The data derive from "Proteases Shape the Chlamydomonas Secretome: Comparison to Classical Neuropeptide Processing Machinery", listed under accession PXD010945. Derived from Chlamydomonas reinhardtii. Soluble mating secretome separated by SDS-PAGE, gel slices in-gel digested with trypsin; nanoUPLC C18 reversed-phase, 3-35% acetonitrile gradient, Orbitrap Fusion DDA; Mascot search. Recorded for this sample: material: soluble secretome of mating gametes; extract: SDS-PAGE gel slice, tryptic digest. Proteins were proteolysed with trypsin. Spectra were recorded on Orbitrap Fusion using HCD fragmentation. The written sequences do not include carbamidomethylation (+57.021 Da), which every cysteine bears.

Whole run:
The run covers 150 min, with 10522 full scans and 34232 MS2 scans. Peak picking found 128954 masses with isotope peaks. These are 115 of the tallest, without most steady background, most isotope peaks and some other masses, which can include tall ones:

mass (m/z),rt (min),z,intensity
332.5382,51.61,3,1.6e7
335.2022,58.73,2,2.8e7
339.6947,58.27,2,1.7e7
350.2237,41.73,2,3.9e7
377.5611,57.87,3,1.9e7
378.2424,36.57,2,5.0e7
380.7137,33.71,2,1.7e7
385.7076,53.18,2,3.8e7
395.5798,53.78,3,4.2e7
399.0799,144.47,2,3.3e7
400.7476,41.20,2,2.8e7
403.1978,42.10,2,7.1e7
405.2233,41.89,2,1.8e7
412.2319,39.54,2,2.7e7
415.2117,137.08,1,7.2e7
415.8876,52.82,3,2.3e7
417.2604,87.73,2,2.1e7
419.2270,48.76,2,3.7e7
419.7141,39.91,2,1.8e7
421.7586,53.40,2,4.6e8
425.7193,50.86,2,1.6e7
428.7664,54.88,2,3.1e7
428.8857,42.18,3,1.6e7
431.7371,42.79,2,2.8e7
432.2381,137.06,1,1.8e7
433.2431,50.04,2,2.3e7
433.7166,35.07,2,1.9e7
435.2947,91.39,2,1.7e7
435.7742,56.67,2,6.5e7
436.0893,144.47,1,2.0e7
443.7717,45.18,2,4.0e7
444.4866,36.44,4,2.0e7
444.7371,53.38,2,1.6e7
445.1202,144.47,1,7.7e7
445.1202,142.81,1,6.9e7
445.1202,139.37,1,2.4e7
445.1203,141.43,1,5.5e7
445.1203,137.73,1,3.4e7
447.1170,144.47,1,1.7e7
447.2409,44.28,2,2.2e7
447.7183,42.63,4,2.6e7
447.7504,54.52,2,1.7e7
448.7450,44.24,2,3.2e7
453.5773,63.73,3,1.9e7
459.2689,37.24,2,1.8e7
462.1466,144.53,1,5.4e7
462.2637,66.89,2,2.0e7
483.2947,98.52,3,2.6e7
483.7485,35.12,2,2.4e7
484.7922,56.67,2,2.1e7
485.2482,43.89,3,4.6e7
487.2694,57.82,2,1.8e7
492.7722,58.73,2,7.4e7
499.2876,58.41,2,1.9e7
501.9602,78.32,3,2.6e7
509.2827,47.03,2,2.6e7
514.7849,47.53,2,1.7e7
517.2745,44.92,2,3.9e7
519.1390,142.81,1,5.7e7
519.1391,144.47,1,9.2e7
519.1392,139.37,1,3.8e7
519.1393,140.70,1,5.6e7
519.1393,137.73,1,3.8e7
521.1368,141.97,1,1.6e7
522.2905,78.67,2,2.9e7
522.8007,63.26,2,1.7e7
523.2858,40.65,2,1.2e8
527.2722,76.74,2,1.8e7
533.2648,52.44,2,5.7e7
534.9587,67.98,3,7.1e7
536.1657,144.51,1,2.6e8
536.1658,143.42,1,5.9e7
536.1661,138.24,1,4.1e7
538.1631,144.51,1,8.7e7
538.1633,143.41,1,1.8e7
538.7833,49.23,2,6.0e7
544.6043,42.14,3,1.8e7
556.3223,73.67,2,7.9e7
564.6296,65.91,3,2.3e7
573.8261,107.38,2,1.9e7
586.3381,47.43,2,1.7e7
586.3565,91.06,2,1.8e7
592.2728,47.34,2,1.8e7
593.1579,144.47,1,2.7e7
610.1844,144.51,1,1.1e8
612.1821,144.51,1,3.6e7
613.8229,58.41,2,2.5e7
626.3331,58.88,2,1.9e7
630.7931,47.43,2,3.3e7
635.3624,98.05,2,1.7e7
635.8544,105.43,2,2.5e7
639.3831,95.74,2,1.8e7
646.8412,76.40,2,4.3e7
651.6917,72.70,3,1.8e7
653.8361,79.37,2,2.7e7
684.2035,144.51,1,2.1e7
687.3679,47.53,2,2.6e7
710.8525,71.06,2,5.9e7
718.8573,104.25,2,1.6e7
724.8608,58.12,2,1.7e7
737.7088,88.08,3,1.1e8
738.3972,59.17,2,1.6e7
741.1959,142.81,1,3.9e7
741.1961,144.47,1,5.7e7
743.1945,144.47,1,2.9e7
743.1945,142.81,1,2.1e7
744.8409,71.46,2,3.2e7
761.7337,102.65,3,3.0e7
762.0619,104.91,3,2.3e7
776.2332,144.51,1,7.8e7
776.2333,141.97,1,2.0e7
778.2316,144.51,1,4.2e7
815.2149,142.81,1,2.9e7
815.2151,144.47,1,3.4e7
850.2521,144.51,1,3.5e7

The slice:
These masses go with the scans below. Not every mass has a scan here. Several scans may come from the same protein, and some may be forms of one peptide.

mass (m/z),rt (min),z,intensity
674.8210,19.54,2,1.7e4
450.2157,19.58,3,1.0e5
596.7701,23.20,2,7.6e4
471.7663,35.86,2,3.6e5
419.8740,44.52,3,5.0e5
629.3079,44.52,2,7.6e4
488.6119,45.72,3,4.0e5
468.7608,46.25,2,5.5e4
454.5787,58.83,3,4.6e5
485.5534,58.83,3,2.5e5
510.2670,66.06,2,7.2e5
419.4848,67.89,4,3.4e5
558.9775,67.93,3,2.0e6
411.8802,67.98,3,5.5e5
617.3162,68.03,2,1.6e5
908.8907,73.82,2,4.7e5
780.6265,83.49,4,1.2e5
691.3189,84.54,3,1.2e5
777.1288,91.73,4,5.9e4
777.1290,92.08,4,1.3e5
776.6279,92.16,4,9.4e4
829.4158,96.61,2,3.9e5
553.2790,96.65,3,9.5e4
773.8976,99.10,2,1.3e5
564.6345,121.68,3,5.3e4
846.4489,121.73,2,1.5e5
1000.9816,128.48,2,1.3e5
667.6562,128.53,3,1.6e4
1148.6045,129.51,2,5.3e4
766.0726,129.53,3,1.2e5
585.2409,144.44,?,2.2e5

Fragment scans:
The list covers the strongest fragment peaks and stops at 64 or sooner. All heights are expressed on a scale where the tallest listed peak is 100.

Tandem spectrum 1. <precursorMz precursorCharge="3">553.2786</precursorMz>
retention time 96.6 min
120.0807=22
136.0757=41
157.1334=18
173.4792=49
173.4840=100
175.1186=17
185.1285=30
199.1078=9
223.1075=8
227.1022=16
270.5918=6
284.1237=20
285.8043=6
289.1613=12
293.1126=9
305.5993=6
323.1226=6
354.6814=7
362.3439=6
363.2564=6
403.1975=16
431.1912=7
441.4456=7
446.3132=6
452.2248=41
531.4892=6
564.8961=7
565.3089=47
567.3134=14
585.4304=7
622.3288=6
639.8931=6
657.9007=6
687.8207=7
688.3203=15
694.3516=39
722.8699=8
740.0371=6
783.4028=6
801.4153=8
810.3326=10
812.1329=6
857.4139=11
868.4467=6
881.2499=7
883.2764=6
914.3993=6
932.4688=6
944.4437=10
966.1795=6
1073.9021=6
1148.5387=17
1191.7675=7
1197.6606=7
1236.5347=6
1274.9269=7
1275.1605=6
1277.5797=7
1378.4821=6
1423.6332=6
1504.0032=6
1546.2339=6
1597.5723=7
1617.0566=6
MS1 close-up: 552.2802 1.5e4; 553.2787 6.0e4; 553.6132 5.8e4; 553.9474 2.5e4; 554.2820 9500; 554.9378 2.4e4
Hits:
#1 IAVPEGFSYELYNR 0.99
Explained peaks: 120.0807 (immonium F), 136.0757 (immonium Y), 157.1334 (a2), 175.1186 (y1), 185.1285 (b2), 199.1078 (internal PE-28), 227.1022 (internal PE), 284.1237 (internal PEG), 289.1613 (y2), 293.1126 (internal YE), 431.1912 (internal PEGF), 452.2248 (y3), 565.3089 (y4), 567.3134 (b6), 687.8207 (y11^2), 694.3516 (y5), 783.4028 (b8-18), 801.4153 (b8), 857.4139 (y6), 944.4437 (y7), 1148.5387 (y9), 1277.5797 (y10)

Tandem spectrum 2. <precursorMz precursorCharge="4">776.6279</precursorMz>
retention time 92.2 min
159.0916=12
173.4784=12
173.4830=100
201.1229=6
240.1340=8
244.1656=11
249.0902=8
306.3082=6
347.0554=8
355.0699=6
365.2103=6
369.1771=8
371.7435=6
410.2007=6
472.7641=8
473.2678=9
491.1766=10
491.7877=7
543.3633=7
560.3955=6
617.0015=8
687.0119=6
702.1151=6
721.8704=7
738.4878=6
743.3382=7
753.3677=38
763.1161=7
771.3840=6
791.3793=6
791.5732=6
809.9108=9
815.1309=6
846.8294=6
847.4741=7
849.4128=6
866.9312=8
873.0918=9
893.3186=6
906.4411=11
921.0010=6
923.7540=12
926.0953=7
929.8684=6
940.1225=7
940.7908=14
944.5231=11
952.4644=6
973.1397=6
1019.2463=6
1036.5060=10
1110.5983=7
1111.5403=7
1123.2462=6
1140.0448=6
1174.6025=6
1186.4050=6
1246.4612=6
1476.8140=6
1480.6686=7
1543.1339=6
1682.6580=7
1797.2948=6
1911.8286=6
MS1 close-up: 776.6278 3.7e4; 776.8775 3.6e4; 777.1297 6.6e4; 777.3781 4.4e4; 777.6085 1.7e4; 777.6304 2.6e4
Hits:
#1 EGVTTATSHGLWMNIPDYDAPTQM[+15.9949]VKPK 0.90
Explained peaks: 159.0916 (immonium W), 244.1656 (y2), 369.1771 (b4-18), 472.7641 (y8^2), 473.2678 (y8^2 iso1), 491.1766 (internal PDYD), 743.3382 (b14^2), 753.3677 (y13^2), 791.3793 (b15-17^2), 809.9108 (y14^2), 847.4741 (y7), 866.9312 (y15^2), 906.4411 (y24^3), 940.1225 (y25^3), 944.5231 (y8), 973.1397 (y26^3), 1036.5060 (b11-18)

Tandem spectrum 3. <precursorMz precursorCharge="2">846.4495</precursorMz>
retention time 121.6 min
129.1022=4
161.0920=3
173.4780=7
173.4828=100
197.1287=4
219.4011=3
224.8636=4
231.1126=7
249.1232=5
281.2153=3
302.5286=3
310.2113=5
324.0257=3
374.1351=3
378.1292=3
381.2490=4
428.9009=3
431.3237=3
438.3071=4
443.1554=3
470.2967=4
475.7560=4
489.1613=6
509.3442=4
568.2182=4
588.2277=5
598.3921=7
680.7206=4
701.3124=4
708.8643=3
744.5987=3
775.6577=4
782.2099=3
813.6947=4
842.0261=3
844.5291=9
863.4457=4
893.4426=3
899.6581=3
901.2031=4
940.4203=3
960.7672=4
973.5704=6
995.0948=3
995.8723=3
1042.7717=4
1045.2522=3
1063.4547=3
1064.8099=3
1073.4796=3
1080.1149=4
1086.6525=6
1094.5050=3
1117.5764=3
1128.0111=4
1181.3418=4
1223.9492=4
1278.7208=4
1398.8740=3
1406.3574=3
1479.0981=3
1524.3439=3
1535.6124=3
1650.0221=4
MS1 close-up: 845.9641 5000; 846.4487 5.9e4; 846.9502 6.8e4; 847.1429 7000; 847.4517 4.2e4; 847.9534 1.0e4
Hits:
#1 EFDDVLEFVKPVLAA 0.90
Explained peaks: 161.0920 (y2), 249.1232 (a2), 374.1351 (b3-18), 470.2967 (y5), 489.1613 (b4-18), 588.2277 (b5-18), 598.3921 (y6), 701.3124 (b6-18), 844.5291 (y8), 973.5704 (y9), 1086.6525 (y10), 1094.5050 (b9)

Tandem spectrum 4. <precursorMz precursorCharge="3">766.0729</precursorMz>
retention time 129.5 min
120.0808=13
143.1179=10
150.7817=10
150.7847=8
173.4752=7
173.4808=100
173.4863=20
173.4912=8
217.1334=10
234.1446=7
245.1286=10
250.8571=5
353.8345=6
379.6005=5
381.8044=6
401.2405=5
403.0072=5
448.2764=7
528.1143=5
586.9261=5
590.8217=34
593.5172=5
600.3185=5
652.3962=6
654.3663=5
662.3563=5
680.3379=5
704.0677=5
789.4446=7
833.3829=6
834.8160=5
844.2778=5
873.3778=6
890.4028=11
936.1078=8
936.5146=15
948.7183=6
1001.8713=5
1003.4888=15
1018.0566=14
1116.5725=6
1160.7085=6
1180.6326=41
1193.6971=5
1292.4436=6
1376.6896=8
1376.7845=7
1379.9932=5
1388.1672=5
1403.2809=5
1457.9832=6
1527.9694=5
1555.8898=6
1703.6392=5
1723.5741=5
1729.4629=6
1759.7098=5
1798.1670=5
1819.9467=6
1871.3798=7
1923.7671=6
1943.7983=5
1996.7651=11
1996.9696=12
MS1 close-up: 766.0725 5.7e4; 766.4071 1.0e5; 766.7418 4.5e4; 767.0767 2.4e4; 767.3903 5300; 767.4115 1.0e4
Hits:
#1 GIFWQEEIIPFFQNVTLSK 0.90
Explained peaks: 120.0808 (immonium F), 143.1179 (a2), 234.1446 (y2), 401.2405 (internal VTLS), 448.2764 (y4), 590.8217 (y10^2), 789.4446 (y7), 873.3778 (b7-17), 890.4028 (b7), 936.5146 (y8), 1003.4888 (b8), 1116.5725 (b9), 1180.6326 (y10)

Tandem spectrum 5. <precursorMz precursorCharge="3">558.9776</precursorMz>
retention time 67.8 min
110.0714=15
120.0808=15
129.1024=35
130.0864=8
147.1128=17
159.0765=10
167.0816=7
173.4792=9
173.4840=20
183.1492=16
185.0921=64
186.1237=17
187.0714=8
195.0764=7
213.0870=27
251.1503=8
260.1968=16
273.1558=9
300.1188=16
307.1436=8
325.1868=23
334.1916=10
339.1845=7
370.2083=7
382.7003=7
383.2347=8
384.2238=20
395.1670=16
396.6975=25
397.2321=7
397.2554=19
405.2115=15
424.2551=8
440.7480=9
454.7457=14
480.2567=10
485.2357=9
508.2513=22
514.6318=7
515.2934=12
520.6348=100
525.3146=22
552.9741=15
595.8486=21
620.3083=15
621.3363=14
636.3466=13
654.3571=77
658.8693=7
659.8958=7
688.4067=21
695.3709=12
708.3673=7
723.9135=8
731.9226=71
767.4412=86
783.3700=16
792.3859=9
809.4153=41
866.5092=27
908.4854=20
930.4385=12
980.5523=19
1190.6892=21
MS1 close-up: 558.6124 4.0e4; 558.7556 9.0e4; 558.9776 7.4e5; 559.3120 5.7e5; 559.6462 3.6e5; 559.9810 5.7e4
Hits:
#1 DPSGKPINVLEQHIK 0.99
Explained peaks: 110.0714 (immonium H), 129.1024 (y1-18), 130.0864 (y1-17), 147.1128 (y1), 185.0921 (a2), 186.1237 (internal GK), 195.0764 (b2-18), 213.0870 (b2), 251.1503 (internal HI), 260.1968 (y2), 273.1558 (internal SGK), 300.1188 (b3), 325.1868 (internal PIN), 339.1845 (b7-18^2), 370.2083 (internal PSGK), 384.2238 (y6^2), 395.1670 (internal EQH), 396.6975 (b8-17^2), 397.2554 (y3), 405.2115 (b8^2), 424.2551 (internal PINV), 454.7457 (b9^2), 485.2357 (b5), 508.2513 (internal LEQH), 520.6348 (y14^3), 525.3146 (y4), 552.9741 (precursor-18^3), 595.8486 (y10^2), 636.3466 (y5-18), 654.3571 (y5), 659.8958 (y11^2), 688.4067 (y12^2), 695.3709 (b7), 708.3673 (b13^2), 731.9226 (y13^2), 767.4412 (y6), 792.3859 (b8-17), 809.4153 (b8), 866.5092 (y7), 908.4854 (b9), 980.5523 (y8), 1190.6892 (y10)

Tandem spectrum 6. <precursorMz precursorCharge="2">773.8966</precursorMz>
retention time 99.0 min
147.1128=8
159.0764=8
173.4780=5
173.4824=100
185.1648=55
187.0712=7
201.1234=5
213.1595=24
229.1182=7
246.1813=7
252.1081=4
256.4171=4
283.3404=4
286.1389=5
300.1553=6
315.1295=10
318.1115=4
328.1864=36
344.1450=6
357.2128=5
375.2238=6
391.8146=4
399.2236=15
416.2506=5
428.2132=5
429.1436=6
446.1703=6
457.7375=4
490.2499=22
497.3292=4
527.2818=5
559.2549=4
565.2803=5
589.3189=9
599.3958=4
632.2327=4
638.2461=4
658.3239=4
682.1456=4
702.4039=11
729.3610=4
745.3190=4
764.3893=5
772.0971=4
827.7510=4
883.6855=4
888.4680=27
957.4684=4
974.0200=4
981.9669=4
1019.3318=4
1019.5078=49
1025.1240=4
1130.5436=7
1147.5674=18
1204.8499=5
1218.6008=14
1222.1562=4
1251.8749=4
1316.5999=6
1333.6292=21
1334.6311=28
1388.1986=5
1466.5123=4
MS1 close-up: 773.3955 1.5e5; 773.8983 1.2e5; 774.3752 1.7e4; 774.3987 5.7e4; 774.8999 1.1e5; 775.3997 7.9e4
Hits: unassigned
Part of the spectrum fits: VLDAQMDALVDEVK/2 at m/z 773.40, with 147.1128 (y1), 213.1595 (b2), 246.1813 (y2), 328.1864 (b3), 375.2238 (y3), 399.2236 (b4), 490.2499 (y4), 527.2818 (b5), 589.3189 (y5), 658.3239 (b6), 702.4039 (y6), 888.4680 (y8), 957.4684 (b9), 1019.5078 (y9), 1147.5674 (y10), 1218.6008 (y11), 1333.6292 (y12)

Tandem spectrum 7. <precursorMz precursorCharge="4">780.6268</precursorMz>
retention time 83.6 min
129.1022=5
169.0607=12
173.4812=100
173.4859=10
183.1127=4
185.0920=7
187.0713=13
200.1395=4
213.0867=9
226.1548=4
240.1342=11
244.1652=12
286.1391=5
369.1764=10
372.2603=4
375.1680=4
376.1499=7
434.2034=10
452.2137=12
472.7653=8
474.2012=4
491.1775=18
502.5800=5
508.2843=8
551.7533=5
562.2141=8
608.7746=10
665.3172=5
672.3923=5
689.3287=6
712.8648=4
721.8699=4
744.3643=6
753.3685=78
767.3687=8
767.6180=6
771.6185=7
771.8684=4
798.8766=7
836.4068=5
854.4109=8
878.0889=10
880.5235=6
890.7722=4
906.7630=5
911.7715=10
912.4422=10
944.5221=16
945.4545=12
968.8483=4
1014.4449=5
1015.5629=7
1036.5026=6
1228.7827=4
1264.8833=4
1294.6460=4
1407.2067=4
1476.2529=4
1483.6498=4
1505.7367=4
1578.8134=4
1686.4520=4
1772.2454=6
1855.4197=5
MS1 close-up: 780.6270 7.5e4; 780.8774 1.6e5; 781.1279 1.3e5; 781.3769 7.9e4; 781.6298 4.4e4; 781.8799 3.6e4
Relative to scan 2, the neutral mass is about 16.00 Da heavier. The peaks in common include scan 2's y2, y8, y8^2 and y13^2. Moved by the same mass, divided by the ion's charge: scan 2's y24^3 to 911.7715, y25^3 to 945.4545.
Hits:
#1 EGVTTATSHGLWM[+15.9949]NIPDYDAPTQM[+15.9949]VKPK 0.90
Explained peaks: 129.1022 (y1-18), 169.0607 (b2-18), 185.0920 (internal PD-28), 187.0713 (b2), 213.0867 (internal PD), 226.1548 (y2-18), 244.1652 (y2), 286.1391 (b3), 369.1764 (b4-18), 372.2603 (y3), 375.1680 (internal M[+15.9949]NI), 376.1499 (internal PDY), 472.7653 (y8^2), 474.2012 (internal PTQM[+15.9949]), 491.1775 (internal PDYD), 502.5800 (y13^3), 508.2843 (y9^2), 562.2141 (internal PDYDA), 689.3287 (y17^3), 744.3643 (y13-18^2), 753.3685 (y13^2), 798.8766 (b15-18^2), 854.4109 (y22^3), 878.0889 (y23^3), 880.5235 (y8-64), 911.7715 (y24^3), 944.5221 (y8), 945.4545 (y25^3), 1015.5629 (y9), 1036.5026 (b11-18), 1483.6498 (b14-18), 1505.7367 (y13)

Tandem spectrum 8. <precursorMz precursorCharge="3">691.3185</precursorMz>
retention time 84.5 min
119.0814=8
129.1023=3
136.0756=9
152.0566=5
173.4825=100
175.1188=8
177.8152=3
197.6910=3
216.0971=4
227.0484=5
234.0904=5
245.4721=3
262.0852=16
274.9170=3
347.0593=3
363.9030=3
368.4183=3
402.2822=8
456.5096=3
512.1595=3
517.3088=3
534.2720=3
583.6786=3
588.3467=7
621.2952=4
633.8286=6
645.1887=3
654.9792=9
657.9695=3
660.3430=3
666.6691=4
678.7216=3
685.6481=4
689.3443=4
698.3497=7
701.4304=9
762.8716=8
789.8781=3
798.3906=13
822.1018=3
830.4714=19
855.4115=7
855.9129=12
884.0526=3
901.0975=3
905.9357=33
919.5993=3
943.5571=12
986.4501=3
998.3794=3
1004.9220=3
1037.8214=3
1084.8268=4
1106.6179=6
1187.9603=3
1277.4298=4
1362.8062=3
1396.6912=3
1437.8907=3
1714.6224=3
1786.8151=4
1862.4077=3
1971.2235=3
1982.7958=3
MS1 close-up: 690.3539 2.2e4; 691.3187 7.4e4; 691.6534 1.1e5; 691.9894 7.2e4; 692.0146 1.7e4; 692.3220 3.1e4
Hits:
#1 TCTNAEECYIELADKVR 0.99
Explained peaks: 136.0756 (immonium Y), 175.1188 (y1), 216.0971 (internal TN), 234.0904 (a2), 262.0852 (b2), 402.2822 (y3), 517.3088 (y4), 588.3467 (y5), 633.8286 (y10^2), 685.6481 (precursor-17^3), 689.3443 (y11-18^2), 698.3497 (y11^2), 701.4304 (y6), 762.8716 (y12^2), 789.8781 (y13-17^2), 798.3906 (y13^2), 830.4714 (y7), 855.4115 (y14^2), 855.9129 (y14^2 iso1), 905.9357 (y15^2), 943.5571 (y8), 1106.6179 (y9)

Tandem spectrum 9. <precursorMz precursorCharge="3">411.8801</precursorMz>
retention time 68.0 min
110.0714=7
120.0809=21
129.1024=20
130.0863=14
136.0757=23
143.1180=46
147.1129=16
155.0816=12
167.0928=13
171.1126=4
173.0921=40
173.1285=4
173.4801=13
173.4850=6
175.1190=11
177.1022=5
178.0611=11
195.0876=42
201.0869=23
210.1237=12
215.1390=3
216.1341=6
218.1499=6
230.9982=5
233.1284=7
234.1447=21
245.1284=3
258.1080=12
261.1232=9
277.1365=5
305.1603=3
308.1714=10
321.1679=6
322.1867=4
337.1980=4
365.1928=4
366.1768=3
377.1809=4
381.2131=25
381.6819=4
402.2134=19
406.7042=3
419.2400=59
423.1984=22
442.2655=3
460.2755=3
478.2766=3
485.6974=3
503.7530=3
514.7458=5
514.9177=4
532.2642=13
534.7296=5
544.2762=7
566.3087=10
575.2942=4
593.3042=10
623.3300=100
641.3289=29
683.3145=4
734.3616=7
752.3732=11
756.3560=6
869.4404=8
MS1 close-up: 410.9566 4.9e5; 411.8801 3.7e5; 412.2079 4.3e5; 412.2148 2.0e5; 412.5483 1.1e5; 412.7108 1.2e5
Hits:
#1 GLGHIDPYFSK 0.99
Explained peaks: 110.0714 (immonium H), 120.0809 (immonium F), 129.1024 (y1-18), 130.0863 (y1-17), 136.0757 (immonium Y), 143.1180 (a2), 147.1129 (y1), 167.0928 (internal GH-28), 171.1126 (b2), 195.0876 (internal GH), 210.1237 (b3-18), 216.1341 (y2-18), 233.1284 (internal PY-28), 234.1447 (y2), 261.1232 (internal PY), 308.1714 (internal LGH), 321.1679 (y5^2), 337.1980 (a4), 365.1928 (b4), 366.1768 (internal HID), 381.2131 (y3), 423.1984 (internal GHID), 478.2766 (b5), 503.7530 (y8^2), 532.2642 (y9^2), 544.2762 (y4), 575.2942 (b6-18), 593.3042 (b6), 641.3289 (y5), 756.3560 (y6), 869.4404 (y7)
Looks chimeric with: AEGFPFR/2 at m/z 412.21, with 175.1190 (y1), 201.0869 (b2), 258.1080 (b3), 322.1867 (y2), 419.2400 (y3), 566.3087 (y4), 623.3300 (y5), 752.3732 (y6)

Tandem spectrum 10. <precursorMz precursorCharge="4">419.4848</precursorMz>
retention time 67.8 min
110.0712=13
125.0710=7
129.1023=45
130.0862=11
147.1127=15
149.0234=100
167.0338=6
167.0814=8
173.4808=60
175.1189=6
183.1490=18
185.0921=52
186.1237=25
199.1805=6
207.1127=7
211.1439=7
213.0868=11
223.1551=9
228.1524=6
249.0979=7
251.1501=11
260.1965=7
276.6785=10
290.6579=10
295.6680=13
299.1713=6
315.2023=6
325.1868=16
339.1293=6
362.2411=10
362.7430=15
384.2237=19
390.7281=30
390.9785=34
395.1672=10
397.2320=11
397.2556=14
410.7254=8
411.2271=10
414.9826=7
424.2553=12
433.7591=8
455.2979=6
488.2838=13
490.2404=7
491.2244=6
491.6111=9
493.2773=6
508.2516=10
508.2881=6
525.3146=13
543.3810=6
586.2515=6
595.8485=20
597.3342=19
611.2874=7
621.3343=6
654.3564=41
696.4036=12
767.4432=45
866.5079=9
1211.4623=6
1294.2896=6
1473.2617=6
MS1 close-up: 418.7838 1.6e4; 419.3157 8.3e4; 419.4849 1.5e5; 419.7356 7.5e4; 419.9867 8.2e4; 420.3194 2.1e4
Same neutral mass as scan 5, in a different charge state and at about the same time. The peaks in common include that scan's y2, y3, y4, y5, y6, y6^2, y7 and y10^2.
Hits:
#1 DPSGKPINVLEQHIK 0.99
Explained peaks: 110.0712 (immonium H), 129.1023 (y1-18), 130.0862 (y1-17), 147.1127 (y1), 185.0921 (a2), 213.0868 (b2), 260.1965 (y2), 325.1868 (internal PIN), 339.1293 (b4-18), 384.2237 (y6^2), 390.7281 (y14^4), 390.9785 (y14^4 iso1), 395.1672 (internal EQH), 397.2556 (y3), 414.9826 (precursor-18^4), 424.2553 (internal PINV), 433.7591 (y7^2), 488.2838 (y13^3), 508.2516 (internal LEQH), 508.2881 (y4-17), 525.3146 (y4), 595.8485 (y10^2), 654.3564 (y5), 767.4432 (y6), 866.5079 (y7)

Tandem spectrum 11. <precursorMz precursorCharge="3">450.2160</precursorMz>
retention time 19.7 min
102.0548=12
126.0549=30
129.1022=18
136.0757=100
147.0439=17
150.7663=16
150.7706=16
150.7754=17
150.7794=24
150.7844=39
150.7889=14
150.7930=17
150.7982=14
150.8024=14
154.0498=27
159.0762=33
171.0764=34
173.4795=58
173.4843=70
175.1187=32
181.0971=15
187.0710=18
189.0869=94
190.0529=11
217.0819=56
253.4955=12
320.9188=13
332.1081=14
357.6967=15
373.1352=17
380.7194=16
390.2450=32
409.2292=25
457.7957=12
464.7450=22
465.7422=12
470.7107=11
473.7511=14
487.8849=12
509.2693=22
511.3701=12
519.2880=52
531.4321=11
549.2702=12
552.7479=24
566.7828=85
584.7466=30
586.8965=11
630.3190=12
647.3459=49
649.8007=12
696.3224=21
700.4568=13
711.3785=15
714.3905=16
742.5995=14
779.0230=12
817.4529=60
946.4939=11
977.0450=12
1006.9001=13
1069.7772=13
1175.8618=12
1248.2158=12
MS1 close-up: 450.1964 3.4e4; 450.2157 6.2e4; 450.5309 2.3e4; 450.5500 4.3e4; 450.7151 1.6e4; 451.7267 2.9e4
Hits:
#1 SEDAEGLQESKR 0.99
Explained peaks: 102.0548 (immonium E), 175.1187 (y1), 189.0869 (a2), 217.0819 (b2), 332.1081 (b3), 373.1352 (internal DAEG), 380.7194 (y6^2), 390.2450 (y3), 409.2292 (y7^2), 464.7450 (y8-18^2), 473.7511 (y8^2), 509.2693 (y9^2), 519.2880 (y4), 566.7828 (y10^2), 630.3190 (y5-17), 647.3459 (y5), 817.4529 (y7), 946.4939 (y8)

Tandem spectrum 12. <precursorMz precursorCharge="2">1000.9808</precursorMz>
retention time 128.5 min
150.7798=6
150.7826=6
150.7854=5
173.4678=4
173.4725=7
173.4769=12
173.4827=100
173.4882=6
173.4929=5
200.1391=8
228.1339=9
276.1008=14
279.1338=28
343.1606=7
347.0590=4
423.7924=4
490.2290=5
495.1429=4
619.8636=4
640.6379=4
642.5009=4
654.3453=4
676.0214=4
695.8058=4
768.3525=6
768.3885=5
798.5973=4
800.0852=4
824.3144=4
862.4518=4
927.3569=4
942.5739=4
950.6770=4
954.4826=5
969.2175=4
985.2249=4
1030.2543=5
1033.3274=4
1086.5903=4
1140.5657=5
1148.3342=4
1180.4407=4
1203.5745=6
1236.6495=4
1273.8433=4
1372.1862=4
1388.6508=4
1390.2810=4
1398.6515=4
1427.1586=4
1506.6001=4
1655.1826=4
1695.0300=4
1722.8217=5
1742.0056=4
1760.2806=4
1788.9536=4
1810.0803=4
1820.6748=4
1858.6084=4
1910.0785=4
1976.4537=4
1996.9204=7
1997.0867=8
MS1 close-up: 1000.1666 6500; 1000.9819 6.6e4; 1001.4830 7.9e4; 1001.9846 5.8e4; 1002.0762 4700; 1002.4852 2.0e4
Hits:
#1 NLDFLEEWRPFFQPY 0.99
Explained peaks: 200.1391 (a2), 228.1339 (b2), 279.1338 (y2), 343.1606 (b3), 490.2290 (b4), 954.4826 (y7), 1140.5657 (y8), 1203.5745 (b9), 1398.6515 (y10), 1722.8217 (b13)

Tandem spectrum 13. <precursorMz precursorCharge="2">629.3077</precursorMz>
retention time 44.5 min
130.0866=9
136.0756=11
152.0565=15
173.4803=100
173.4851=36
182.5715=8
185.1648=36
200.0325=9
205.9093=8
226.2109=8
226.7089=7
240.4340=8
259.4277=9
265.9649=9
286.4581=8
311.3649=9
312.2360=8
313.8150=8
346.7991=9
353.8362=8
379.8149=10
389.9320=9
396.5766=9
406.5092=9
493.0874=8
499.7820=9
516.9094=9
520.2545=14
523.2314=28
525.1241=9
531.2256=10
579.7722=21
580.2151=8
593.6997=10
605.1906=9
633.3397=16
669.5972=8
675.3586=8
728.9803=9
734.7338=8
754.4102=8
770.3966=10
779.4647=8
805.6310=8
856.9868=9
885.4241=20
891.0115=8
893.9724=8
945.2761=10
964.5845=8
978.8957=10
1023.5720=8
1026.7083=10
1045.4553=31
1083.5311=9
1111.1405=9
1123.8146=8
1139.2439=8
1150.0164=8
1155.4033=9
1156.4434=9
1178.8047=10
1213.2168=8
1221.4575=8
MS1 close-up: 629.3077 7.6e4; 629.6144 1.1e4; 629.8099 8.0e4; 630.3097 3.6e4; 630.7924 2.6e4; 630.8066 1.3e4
Hits:
#1 VICDHLGVGCK 0.99
Explained peaks: 130.0866 (y1-17), 185.1648 (a2), 520.2545 (y5), 523.2314 (y9^2), 579.7722 (y10^2), 633.3397 (y6), 770.3966 (y7), 885.4241 (y8), 1045.4553 (y9)

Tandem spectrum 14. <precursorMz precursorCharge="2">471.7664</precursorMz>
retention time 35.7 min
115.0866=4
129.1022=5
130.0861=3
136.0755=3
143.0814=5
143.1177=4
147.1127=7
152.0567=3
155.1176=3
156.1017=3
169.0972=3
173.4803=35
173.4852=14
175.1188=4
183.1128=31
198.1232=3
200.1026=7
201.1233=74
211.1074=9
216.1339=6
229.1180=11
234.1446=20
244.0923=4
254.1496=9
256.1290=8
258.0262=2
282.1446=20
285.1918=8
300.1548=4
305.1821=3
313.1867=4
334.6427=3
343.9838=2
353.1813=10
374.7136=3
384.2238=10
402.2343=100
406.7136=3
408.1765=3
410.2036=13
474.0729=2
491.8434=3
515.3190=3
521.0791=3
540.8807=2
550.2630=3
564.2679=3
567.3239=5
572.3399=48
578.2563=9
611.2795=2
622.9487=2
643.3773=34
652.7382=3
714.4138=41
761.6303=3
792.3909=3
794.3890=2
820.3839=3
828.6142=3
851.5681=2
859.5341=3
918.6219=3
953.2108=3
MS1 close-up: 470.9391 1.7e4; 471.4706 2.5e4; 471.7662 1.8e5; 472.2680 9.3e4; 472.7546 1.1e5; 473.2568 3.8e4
Hits:
#1 EVAAGIPASK 0.99
Explained peaks: 115.0866 (internal AA-28), 129.1022 (y1-18), 130.0861 (y1-17), 143.0814 (internal AA), 147.1127 (y1), 169.0972 (internal PA), 200.1026 (internal AAG), 201.1233 (a2), 211.1074 (b2-18), 216.1339 (y2-18), 229.1180 (b2), 234.1446 (y2), 256.1290 (internal PAS), 282.1446 (b3-18), 300.1548 (b3), 305.1821 (y3), 313.1867 (y7-18^2), 353.1813 (b4-18), 384.2238 (y4-18), 402.2343 (y4), 410.2036 (b5-18), 515.3190 (y5), 572.3399 (y6), 643.3773 (y7), 714.4138 (y8)

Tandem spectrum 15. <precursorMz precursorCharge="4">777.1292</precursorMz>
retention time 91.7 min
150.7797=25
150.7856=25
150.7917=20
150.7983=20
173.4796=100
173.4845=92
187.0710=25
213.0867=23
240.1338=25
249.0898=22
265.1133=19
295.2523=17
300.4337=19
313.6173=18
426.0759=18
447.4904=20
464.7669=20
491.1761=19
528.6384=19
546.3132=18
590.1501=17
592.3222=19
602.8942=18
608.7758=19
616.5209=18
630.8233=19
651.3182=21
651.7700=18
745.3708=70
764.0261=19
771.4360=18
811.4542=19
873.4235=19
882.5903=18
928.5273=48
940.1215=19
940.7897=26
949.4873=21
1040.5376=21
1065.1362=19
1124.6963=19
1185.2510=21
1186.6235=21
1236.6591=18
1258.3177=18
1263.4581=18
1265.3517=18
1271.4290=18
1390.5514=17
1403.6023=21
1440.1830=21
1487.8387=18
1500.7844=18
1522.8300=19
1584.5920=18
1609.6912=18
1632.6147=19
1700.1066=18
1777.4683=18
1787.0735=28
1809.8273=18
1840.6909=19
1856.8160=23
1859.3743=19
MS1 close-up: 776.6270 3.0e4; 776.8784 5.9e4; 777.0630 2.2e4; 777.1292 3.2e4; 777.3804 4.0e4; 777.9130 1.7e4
Hits: unknown

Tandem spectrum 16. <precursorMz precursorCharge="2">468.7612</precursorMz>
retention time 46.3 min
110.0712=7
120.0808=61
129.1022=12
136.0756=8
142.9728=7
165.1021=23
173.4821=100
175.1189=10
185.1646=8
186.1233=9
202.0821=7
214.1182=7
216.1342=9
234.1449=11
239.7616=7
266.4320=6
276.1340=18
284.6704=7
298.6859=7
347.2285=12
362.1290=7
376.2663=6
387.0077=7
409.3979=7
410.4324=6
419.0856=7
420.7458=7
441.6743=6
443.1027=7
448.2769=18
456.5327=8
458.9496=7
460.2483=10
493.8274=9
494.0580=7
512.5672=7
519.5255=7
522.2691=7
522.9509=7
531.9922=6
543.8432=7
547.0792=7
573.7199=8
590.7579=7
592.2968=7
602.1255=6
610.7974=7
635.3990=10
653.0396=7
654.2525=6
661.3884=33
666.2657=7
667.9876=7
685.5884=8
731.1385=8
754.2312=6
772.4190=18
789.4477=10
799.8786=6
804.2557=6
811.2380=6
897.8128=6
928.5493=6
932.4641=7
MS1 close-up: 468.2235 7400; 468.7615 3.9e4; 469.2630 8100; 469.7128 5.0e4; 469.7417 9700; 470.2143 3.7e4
Relative to scan 4, this peptide measures about 1359.69 Da lighter. The peaks in common include scan 4's y2, y4 and y7.
Hits:
#1 FQNVTLSK 0.99
Explained peaks: 120.0808 (immonium F), 129.1022 (y1-18), 216.1342 (y2-18), 234.1449 (y2), 276.1340 (b2), 347.2285 (y3), 448.2769 (y4), 460.2483 (precursor-17^2), 661.3884 (y6), 772.4190 (y7-17), 789.4477 (y7)

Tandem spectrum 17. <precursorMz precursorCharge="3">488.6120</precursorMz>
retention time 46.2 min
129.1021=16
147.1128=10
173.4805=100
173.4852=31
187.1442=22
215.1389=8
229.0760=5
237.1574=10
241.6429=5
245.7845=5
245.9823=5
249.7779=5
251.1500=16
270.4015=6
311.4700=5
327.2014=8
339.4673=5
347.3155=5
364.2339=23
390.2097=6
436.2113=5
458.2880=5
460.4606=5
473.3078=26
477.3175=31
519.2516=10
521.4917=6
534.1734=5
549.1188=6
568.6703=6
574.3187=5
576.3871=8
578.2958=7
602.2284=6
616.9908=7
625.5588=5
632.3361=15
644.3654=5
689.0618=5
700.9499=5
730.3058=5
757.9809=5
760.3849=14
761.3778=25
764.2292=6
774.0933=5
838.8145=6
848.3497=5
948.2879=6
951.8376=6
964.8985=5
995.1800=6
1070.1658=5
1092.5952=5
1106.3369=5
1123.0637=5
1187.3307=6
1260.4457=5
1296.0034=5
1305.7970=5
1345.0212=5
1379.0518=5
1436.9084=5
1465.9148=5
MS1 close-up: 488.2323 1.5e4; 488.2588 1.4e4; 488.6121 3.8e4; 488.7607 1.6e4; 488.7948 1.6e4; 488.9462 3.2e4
Hits:
#1 HLIIVQDGDPTKK 0.99
Explained peaks: 129.1021 (y1-18), 147.1128 (y1), 237.1574 (y4^2), 251.1500 (b2), 327.2014 (internal PTK), 364.2339 (b3), 436.2113 (y8-17^2), 473.3078 (y4), 477.3175 (b4), 576.3871 (b5), 760.3849 (y7)

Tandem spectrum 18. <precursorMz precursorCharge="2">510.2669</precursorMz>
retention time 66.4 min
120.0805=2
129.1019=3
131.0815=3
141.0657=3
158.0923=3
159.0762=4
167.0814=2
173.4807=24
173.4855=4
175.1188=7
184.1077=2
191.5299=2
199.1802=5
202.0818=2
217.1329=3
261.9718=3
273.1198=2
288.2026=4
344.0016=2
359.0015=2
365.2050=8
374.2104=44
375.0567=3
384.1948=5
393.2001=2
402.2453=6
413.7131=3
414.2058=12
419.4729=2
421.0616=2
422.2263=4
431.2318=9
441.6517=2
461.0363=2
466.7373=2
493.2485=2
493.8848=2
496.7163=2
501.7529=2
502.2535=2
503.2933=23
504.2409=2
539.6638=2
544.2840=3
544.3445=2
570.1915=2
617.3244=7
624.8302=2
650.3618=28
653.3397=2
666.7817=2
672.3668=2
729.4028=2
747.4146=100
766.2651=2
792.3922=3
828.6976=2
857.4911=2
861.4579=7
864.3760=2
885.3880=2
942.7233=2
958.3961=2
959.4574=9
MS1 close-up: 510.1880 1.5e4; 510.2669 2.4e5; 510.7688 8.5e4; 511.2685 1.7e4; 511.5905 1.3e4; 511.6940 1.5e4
Hits:
#1 ASNPFTNLR 0.99
Explained peaks: 120.0805 (immonium F), 131.0815 (a2), 141.0657 (b2-18), 158.0923 (y1-17), 159.0762 (b2), 175.1188 (y1), 202.0818 (internal SN), 273.1198 (b3), 288.2026 (y2), 365.2050 (y6-18^2), 374.2104 (y6^2), 402.2453 (y3), 422.2263 (y7-18^2), 431.2318 (y7^2), 501.7529 (precursor-17^2), 502.2535 (precursor-17^2 iso1), 503.2933 (y4), 650.3618 (y5), 729.4028 (y6-18), 747.4146 (y6), 861.4579 (y7)

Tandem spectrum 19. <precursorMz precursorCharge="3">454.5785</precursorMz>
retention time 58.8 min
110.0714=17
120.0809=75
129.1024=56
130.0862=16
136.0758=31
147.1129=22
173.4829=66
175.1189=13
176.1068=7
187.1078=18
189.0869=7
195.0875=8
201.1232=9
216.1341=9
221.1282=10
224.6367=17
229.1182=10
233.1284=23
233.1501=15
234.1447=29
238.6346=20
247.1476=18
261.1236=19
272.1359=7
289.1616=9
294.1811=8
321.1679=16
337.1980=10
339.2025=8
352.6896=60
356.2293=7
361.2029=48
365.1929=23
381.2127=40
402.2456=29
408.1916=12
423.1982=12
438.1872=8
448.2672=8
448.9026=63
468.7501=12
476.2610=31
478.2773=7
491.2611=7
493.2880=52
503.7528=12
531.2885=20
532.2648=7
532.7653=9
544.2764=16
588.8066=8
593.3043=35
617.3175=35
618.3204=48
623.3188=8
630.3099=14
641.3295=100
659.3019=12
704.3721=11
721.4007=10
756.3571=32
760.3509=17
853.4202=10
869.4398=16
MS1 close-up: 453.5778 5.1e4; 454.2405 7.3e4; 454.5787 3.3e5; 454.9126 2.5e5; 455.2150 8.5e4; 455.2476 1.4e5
Compared with scan 9, the neutral mass is about 128.10 Da heavier. The peaks in common include that scan's y3, y4, y5, y5^2, y6, y7, y8^2 and y9^2. Moved by the same mass: scan 9's b4 to 493.2880 (b5 here), b6 to 721.4007 (b7 here).
Hits:
#1 KGLGHIDPYFSK 0.99
Explained peaks: 110.0714 (immonium H), 120.0809 (immonium F), 129.1024 (y1-18), 130.0862 (y1-17), 136.0758 (immonium Y), 147.1129 (y1), 195.0875 (internal GH), 201.1232 (internal ID-28), 216.1341 (y2-18), 229.1182 (internal ID), 233.1284 (internal PY-28), 234.1447 (y2), 238.6346 (b5-17^2), 247.1476 (b5^2), 261.1236 (internal PY), 321.1679 (y5^2), 339.2025 (b4-17), 352.6896 (b7-17^2), 356.2293 (b4), 361.2029 (b7^2), 365.1929 (internal GLGH), 381.2127 (y3), 408.1916 (internal PYF), 423.1982 (internal GHID), 448.9026 (precursor-17^3), 476.2610 (b5-17), 491.2611 (b9^2), 493.2880 (b5), 503.7528 (y8^2), 532.2648 (y9^2), 532.7653 (y9^2 iso1), 544.2764 (y4), 588.8066 (y10^2), 617.3175 (y11^2), 623.3188 (y5-18), 641.3295 (y5), 704.3721 (b7-17), 721.4007 (b7), 756.3571 (y6), 869.4398 (y7)

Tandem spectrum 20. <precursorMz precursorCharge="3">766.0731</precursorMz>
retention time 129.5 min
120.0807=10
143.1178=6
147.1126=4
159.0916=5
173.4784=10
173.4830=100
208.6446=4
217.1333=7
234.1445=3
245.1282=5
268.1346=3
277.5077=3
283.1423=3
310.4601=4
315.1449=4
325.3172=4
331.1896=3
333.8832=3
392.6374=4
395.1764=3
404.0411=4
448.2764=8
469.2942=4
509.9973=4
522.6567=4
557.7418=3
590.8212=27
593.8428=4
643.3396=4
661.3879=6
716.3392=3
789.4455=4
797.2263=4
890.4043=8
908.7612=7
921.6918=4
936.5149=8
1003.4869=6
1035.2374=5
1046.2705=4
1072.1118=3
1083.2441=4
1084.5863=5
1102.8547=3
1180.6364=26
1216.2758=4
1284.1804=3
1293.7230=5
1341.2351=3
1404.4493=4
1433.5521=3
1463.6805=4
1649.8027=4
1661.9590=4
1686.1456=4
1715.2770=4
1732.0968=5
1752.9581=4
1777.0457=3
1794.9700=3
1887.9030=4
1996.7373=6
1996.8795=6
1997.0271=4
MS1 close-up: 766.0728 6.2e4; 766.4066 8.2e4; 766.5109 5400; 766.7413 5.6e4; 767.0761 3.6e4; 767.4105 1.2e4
Same precursor as scan 4 and at about the same time. The peaks in common include that scan's b7, b8, y2, y4, y7, y8, y10 and y10^2.
Hits:
#1 GIFWQEEIIPFFQNVTLSK 0.99
Explained peaks: 120.0807 (immonium F), 143.1178 (a2), 147.1126 (y1), 159.0916 (immonium W), 234.1445 (y2), 448.2764 (y4), 590.8212 (y10^2), 661.3879 (y6), 789.4455 (y7), 890.4043 (b7), 936.5149 (y8), 1003.4869 (b8), 1180.6364 (y10), 1293.7230 (y11)

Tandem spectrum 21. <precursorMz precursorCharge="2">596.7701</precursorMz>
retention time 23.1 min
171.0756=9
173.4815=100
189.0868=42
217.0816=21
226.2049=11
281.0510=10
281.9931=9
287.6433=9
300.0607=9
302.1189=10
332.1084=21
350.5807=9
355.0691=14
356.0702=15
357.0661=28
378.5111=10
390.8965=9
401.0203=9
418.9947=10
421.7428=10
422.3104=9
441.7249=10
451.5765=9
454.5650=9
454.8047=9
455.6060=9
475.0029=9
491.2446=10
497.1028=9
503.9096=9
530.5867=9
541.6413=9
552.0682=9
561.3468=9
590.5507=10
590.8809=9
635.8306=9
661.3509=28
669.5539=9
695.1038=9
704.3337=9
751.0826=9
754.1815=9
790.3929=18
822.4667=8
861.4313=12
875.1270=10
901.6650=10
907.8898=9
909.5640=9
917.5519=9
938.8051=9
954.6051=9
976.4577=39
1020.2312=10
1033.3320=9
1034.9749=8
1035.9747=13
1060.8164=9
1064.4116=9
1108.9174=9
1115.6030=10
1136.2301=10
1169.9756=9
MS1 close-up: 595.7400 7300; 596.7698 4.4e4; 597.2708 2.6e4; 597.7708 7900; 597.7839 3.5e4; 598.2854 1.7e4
Compared with scan 11, this peptide measures about 156.10 Da lighter. Shared peaks include scan 11's b2 and b3. Shifted by that mass: scan 11's y5 to 491.2446 (y4 here), y7 to 661.3509 (y6 here), y8 to 790.3929 (y7 here).
Hits:
#1 SEDAEGLQESK 0.99
Explained peaks: 189.0868 (a2), 217.0816 (b2), 332.1084 (b3), 491.2446 (y4), 661.3509 (y6), 790.3929 (y7), 861.4313 (y8), 976.4577 (y9)

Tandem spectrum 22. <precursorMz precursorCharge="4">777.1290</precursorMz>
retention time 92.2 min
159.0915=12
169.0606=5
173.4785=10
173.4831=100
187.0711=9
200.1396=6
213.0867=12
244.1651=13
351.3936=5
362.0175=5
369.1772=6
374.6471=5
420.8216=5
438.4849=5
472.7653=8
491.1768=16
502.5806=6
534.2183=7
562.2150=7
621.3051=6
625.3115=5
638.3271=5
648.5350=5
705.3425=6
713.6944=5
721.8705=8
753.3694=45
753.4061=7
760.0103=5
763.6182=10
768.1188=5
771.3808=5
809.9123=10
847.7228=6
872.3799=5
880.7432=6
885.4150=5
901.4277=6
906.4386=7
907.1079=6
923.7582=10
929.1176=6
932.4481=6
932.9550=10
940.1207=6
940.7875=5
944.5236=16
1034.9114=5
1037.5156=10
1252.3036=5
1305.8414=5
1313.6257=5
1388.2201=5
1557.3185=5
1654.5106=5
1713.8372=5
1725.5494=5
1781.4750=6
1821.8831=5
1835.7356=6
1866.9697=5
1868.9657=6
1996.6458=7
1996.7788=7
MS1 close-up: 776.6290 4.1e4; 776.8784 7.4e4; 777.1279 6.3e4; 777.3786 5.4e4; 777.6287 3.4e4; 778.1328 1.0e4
Hits:
#1 EGVTTATSHGLWMNIPDYDAPTQM[+15.9949]VKPK via the M+2 peak 0.90
Explained peaks: 159.0915 (immonium W), 169.0606 (b2-18), 187.0711 (b2), 244.1651 (y2), 369.1772 (b4-18), 472.7653 (y8^2), 491.1768 (internal PDYD), 502.5806 (y13^3), 562.2150 (internal PDYDA), 638.3271 (y11-18^2), 705.3425 (y25^4), 753.3694 (y13^2), 809.9123 (y14^2), 906.4386 (y24^3), 932.4481 (y16^2), 932.9550 (y16^2 iso1), 940.1207 (y25^3), 944.5236 (y8)

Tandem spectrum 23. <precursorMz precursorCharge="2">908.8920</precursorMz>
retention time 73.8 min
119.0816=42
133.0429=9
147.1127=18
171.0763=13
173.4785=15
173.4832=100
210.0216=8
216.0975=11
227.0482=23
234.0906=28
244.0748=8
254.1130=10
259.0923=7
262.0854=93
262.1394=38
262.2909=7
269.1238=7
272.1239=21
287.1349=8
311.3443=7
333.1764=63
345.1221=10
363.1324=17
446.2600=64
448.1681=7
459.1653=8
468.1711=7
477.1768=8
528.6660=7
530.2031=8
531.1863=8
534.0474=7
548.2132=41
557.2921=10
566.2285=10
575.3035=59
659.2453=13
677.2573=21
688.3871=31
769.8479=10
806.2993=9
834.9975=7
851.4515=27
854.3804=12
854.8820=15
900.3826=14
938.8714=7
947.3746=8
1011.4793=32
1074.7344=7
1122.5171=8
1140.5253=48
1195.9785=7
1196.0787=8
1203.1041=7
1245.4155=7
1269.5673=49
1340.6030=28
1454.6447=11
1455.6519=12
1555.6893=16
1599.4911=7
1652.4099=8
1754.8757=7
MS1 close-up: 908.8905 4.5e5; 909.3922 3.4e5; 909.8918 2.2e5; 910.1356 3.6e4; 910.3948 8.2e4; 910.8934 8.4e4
Relative to scan 8, this peptide measures about 255.16 Da lighter. Shared peaks include that scan's b2. Moved by the same mass: scan 8's y3 to 147.1127 (y1 here), y4 to 262.1394 (y2 here), y5 to 333.1764 (y3 here), y6 to 446.2600 (y4 here), y7 to 575.3035 (y5 here).
Hits:
#1 TCTNAEECYIELADK 0.99
Explained peaks: 133.0429 (immonium C(cam)), 147.1127 (y1), 216.0975 (internal TN), 234.0906 (a2), 244.0748 (b2-18), 259.0923 (internal EE), 262.0854 (b2), 262.1394 (y2), 269.1238 (internal TNA-18), 287.1349 (internal TNA), 333.1764 (y3), 345.1221 (b3-18), 363.1324 (b3), 446.2600 (y4), 459.1653 (b4-18), 477.1768 (b4), 530.2031 (b5-18), 531.1863 (b5-17), 548.2132 (b5), 557.2921 (y5-18), 566.2285 (internal ECYI), 575.3035 (y5), 659.2453 (b6-18), 677.2573 (b6), 688.3871 (y6), 806.2993 (b7), 851.4515 (y7), 900.3826 (precursor-17^2), 1011.4793 (y8), 1122.5171 (y9-18), 1140.5253 (y9), 1269.5673 (y10), 1340.6030 (y11), 1454.6447 (y12), 1455.6519 (y12 iso1), 1555.6893 (y13)

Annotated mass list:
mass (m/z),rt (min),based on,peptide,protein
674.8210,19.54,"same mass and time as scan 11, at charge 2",SEDAEGLQESKR,palmitoyl-protein hydrolase (A0A2K3DWL6)
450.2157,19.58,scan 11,SEDAEGLQESKR,palmitoyl-protein hydrolase (A0A2K3DWL6)
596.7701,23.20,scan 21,SEDAEGLQESK,palmitoyl-protein hydrolase (A0A2K3DWL6)
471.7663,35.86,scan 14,EVAAGIPASK,palmitoyl-protein hydrolase (A0A2K3DWL6)
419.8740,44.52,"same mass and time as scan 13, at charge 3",VICDHLGVGCK,EZY11
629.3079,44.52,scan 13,VICDHLGVGCK,EZY11
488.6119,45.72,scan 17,HLIIVQDGDPTKK,EZY11
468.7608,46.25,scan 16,FQNVTLSK,EZY11
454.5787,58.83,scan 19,KGLGHIDPYFSK,EZY11
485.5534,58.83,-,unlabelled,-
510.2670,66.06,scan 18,ASNPFTNLR,EZY11
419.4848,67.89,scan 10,DPSGKPINVLEQHIK,EZY11
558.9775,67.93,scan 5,DPSGKPINVLEQHIK,EZY11
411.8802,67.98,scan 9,GLGHIDPYFSK,EZY11
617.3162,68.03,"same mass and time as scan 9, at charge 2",GLGHIDPYFSK,EZY11
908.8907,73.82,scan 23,TCTNAEECYIELADK,EZY11
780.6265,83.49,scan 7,EGVTTATSHGLWM[+15.9949]NIPDYDAPTQM[+15.9949]VKPK,EZY11
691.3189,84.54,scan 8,TCTNAEECYIELADKVR,EZY11
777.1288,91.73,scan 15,unlabelled,-
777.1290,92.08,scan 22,EGVTTATSHGLWMNIPDYDAPTQM[+15.9949]VKPK via the M+2 peak,EZY11
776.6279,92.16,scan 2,EGVTTATSHGLWMNIPDYDAPTQM[+15.9949]VKPK,EZY11
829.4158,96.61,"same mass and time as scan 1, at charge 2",IAVPEGFSYELYNR,EZY11
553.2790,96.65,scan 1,IAVPEGFSYELYNR,EZY11
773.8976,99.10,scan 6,unlabelled,-
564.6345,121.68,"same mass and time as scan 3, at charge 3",EFDDVLEFVKPVLAA,palmitoyl-protein hydrolase (A0A2K3DWL6)
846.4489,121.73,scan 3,EFDDVLEFVKPVLAA,palmitoyl-protein hydrolase (A0A2K3DWL6)
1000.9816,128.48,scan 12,NLDFLEEWRPFFQPY,EZY11
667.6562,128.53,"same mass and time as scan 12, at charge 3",NLDFLEEWRPFFQPY,EZY11
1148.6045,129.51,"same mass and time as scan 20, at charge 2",GIFWQEEIIPFFQNVTLSK,EZY11
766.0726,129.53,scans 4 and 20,GIFWQEEIIPFFQNVTLSK,EZY11
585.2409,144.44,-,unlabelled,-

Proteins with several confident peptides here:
- Scans 1, 2, 4, 5, 7, 8, 9, 10, 12, 13, 16, 17, 18, 19, 20, 22 and 23: 13 peptides of UDP-arabinopyranose mutase (EZY11, A2PZC2). These scans cover residues 18-59, 105-119, 153-180, 242-252, 263-271 and 276-323 of its 344 residues.
- Scans 3, 11, 14 and 21: 4 peptides of palmitoyl-protein hydrolase (CHLRE_03g164350v5, A0A2K3DWL6). These scans cover residues 84-95, 104-113 and 210-224 of its 224 residues.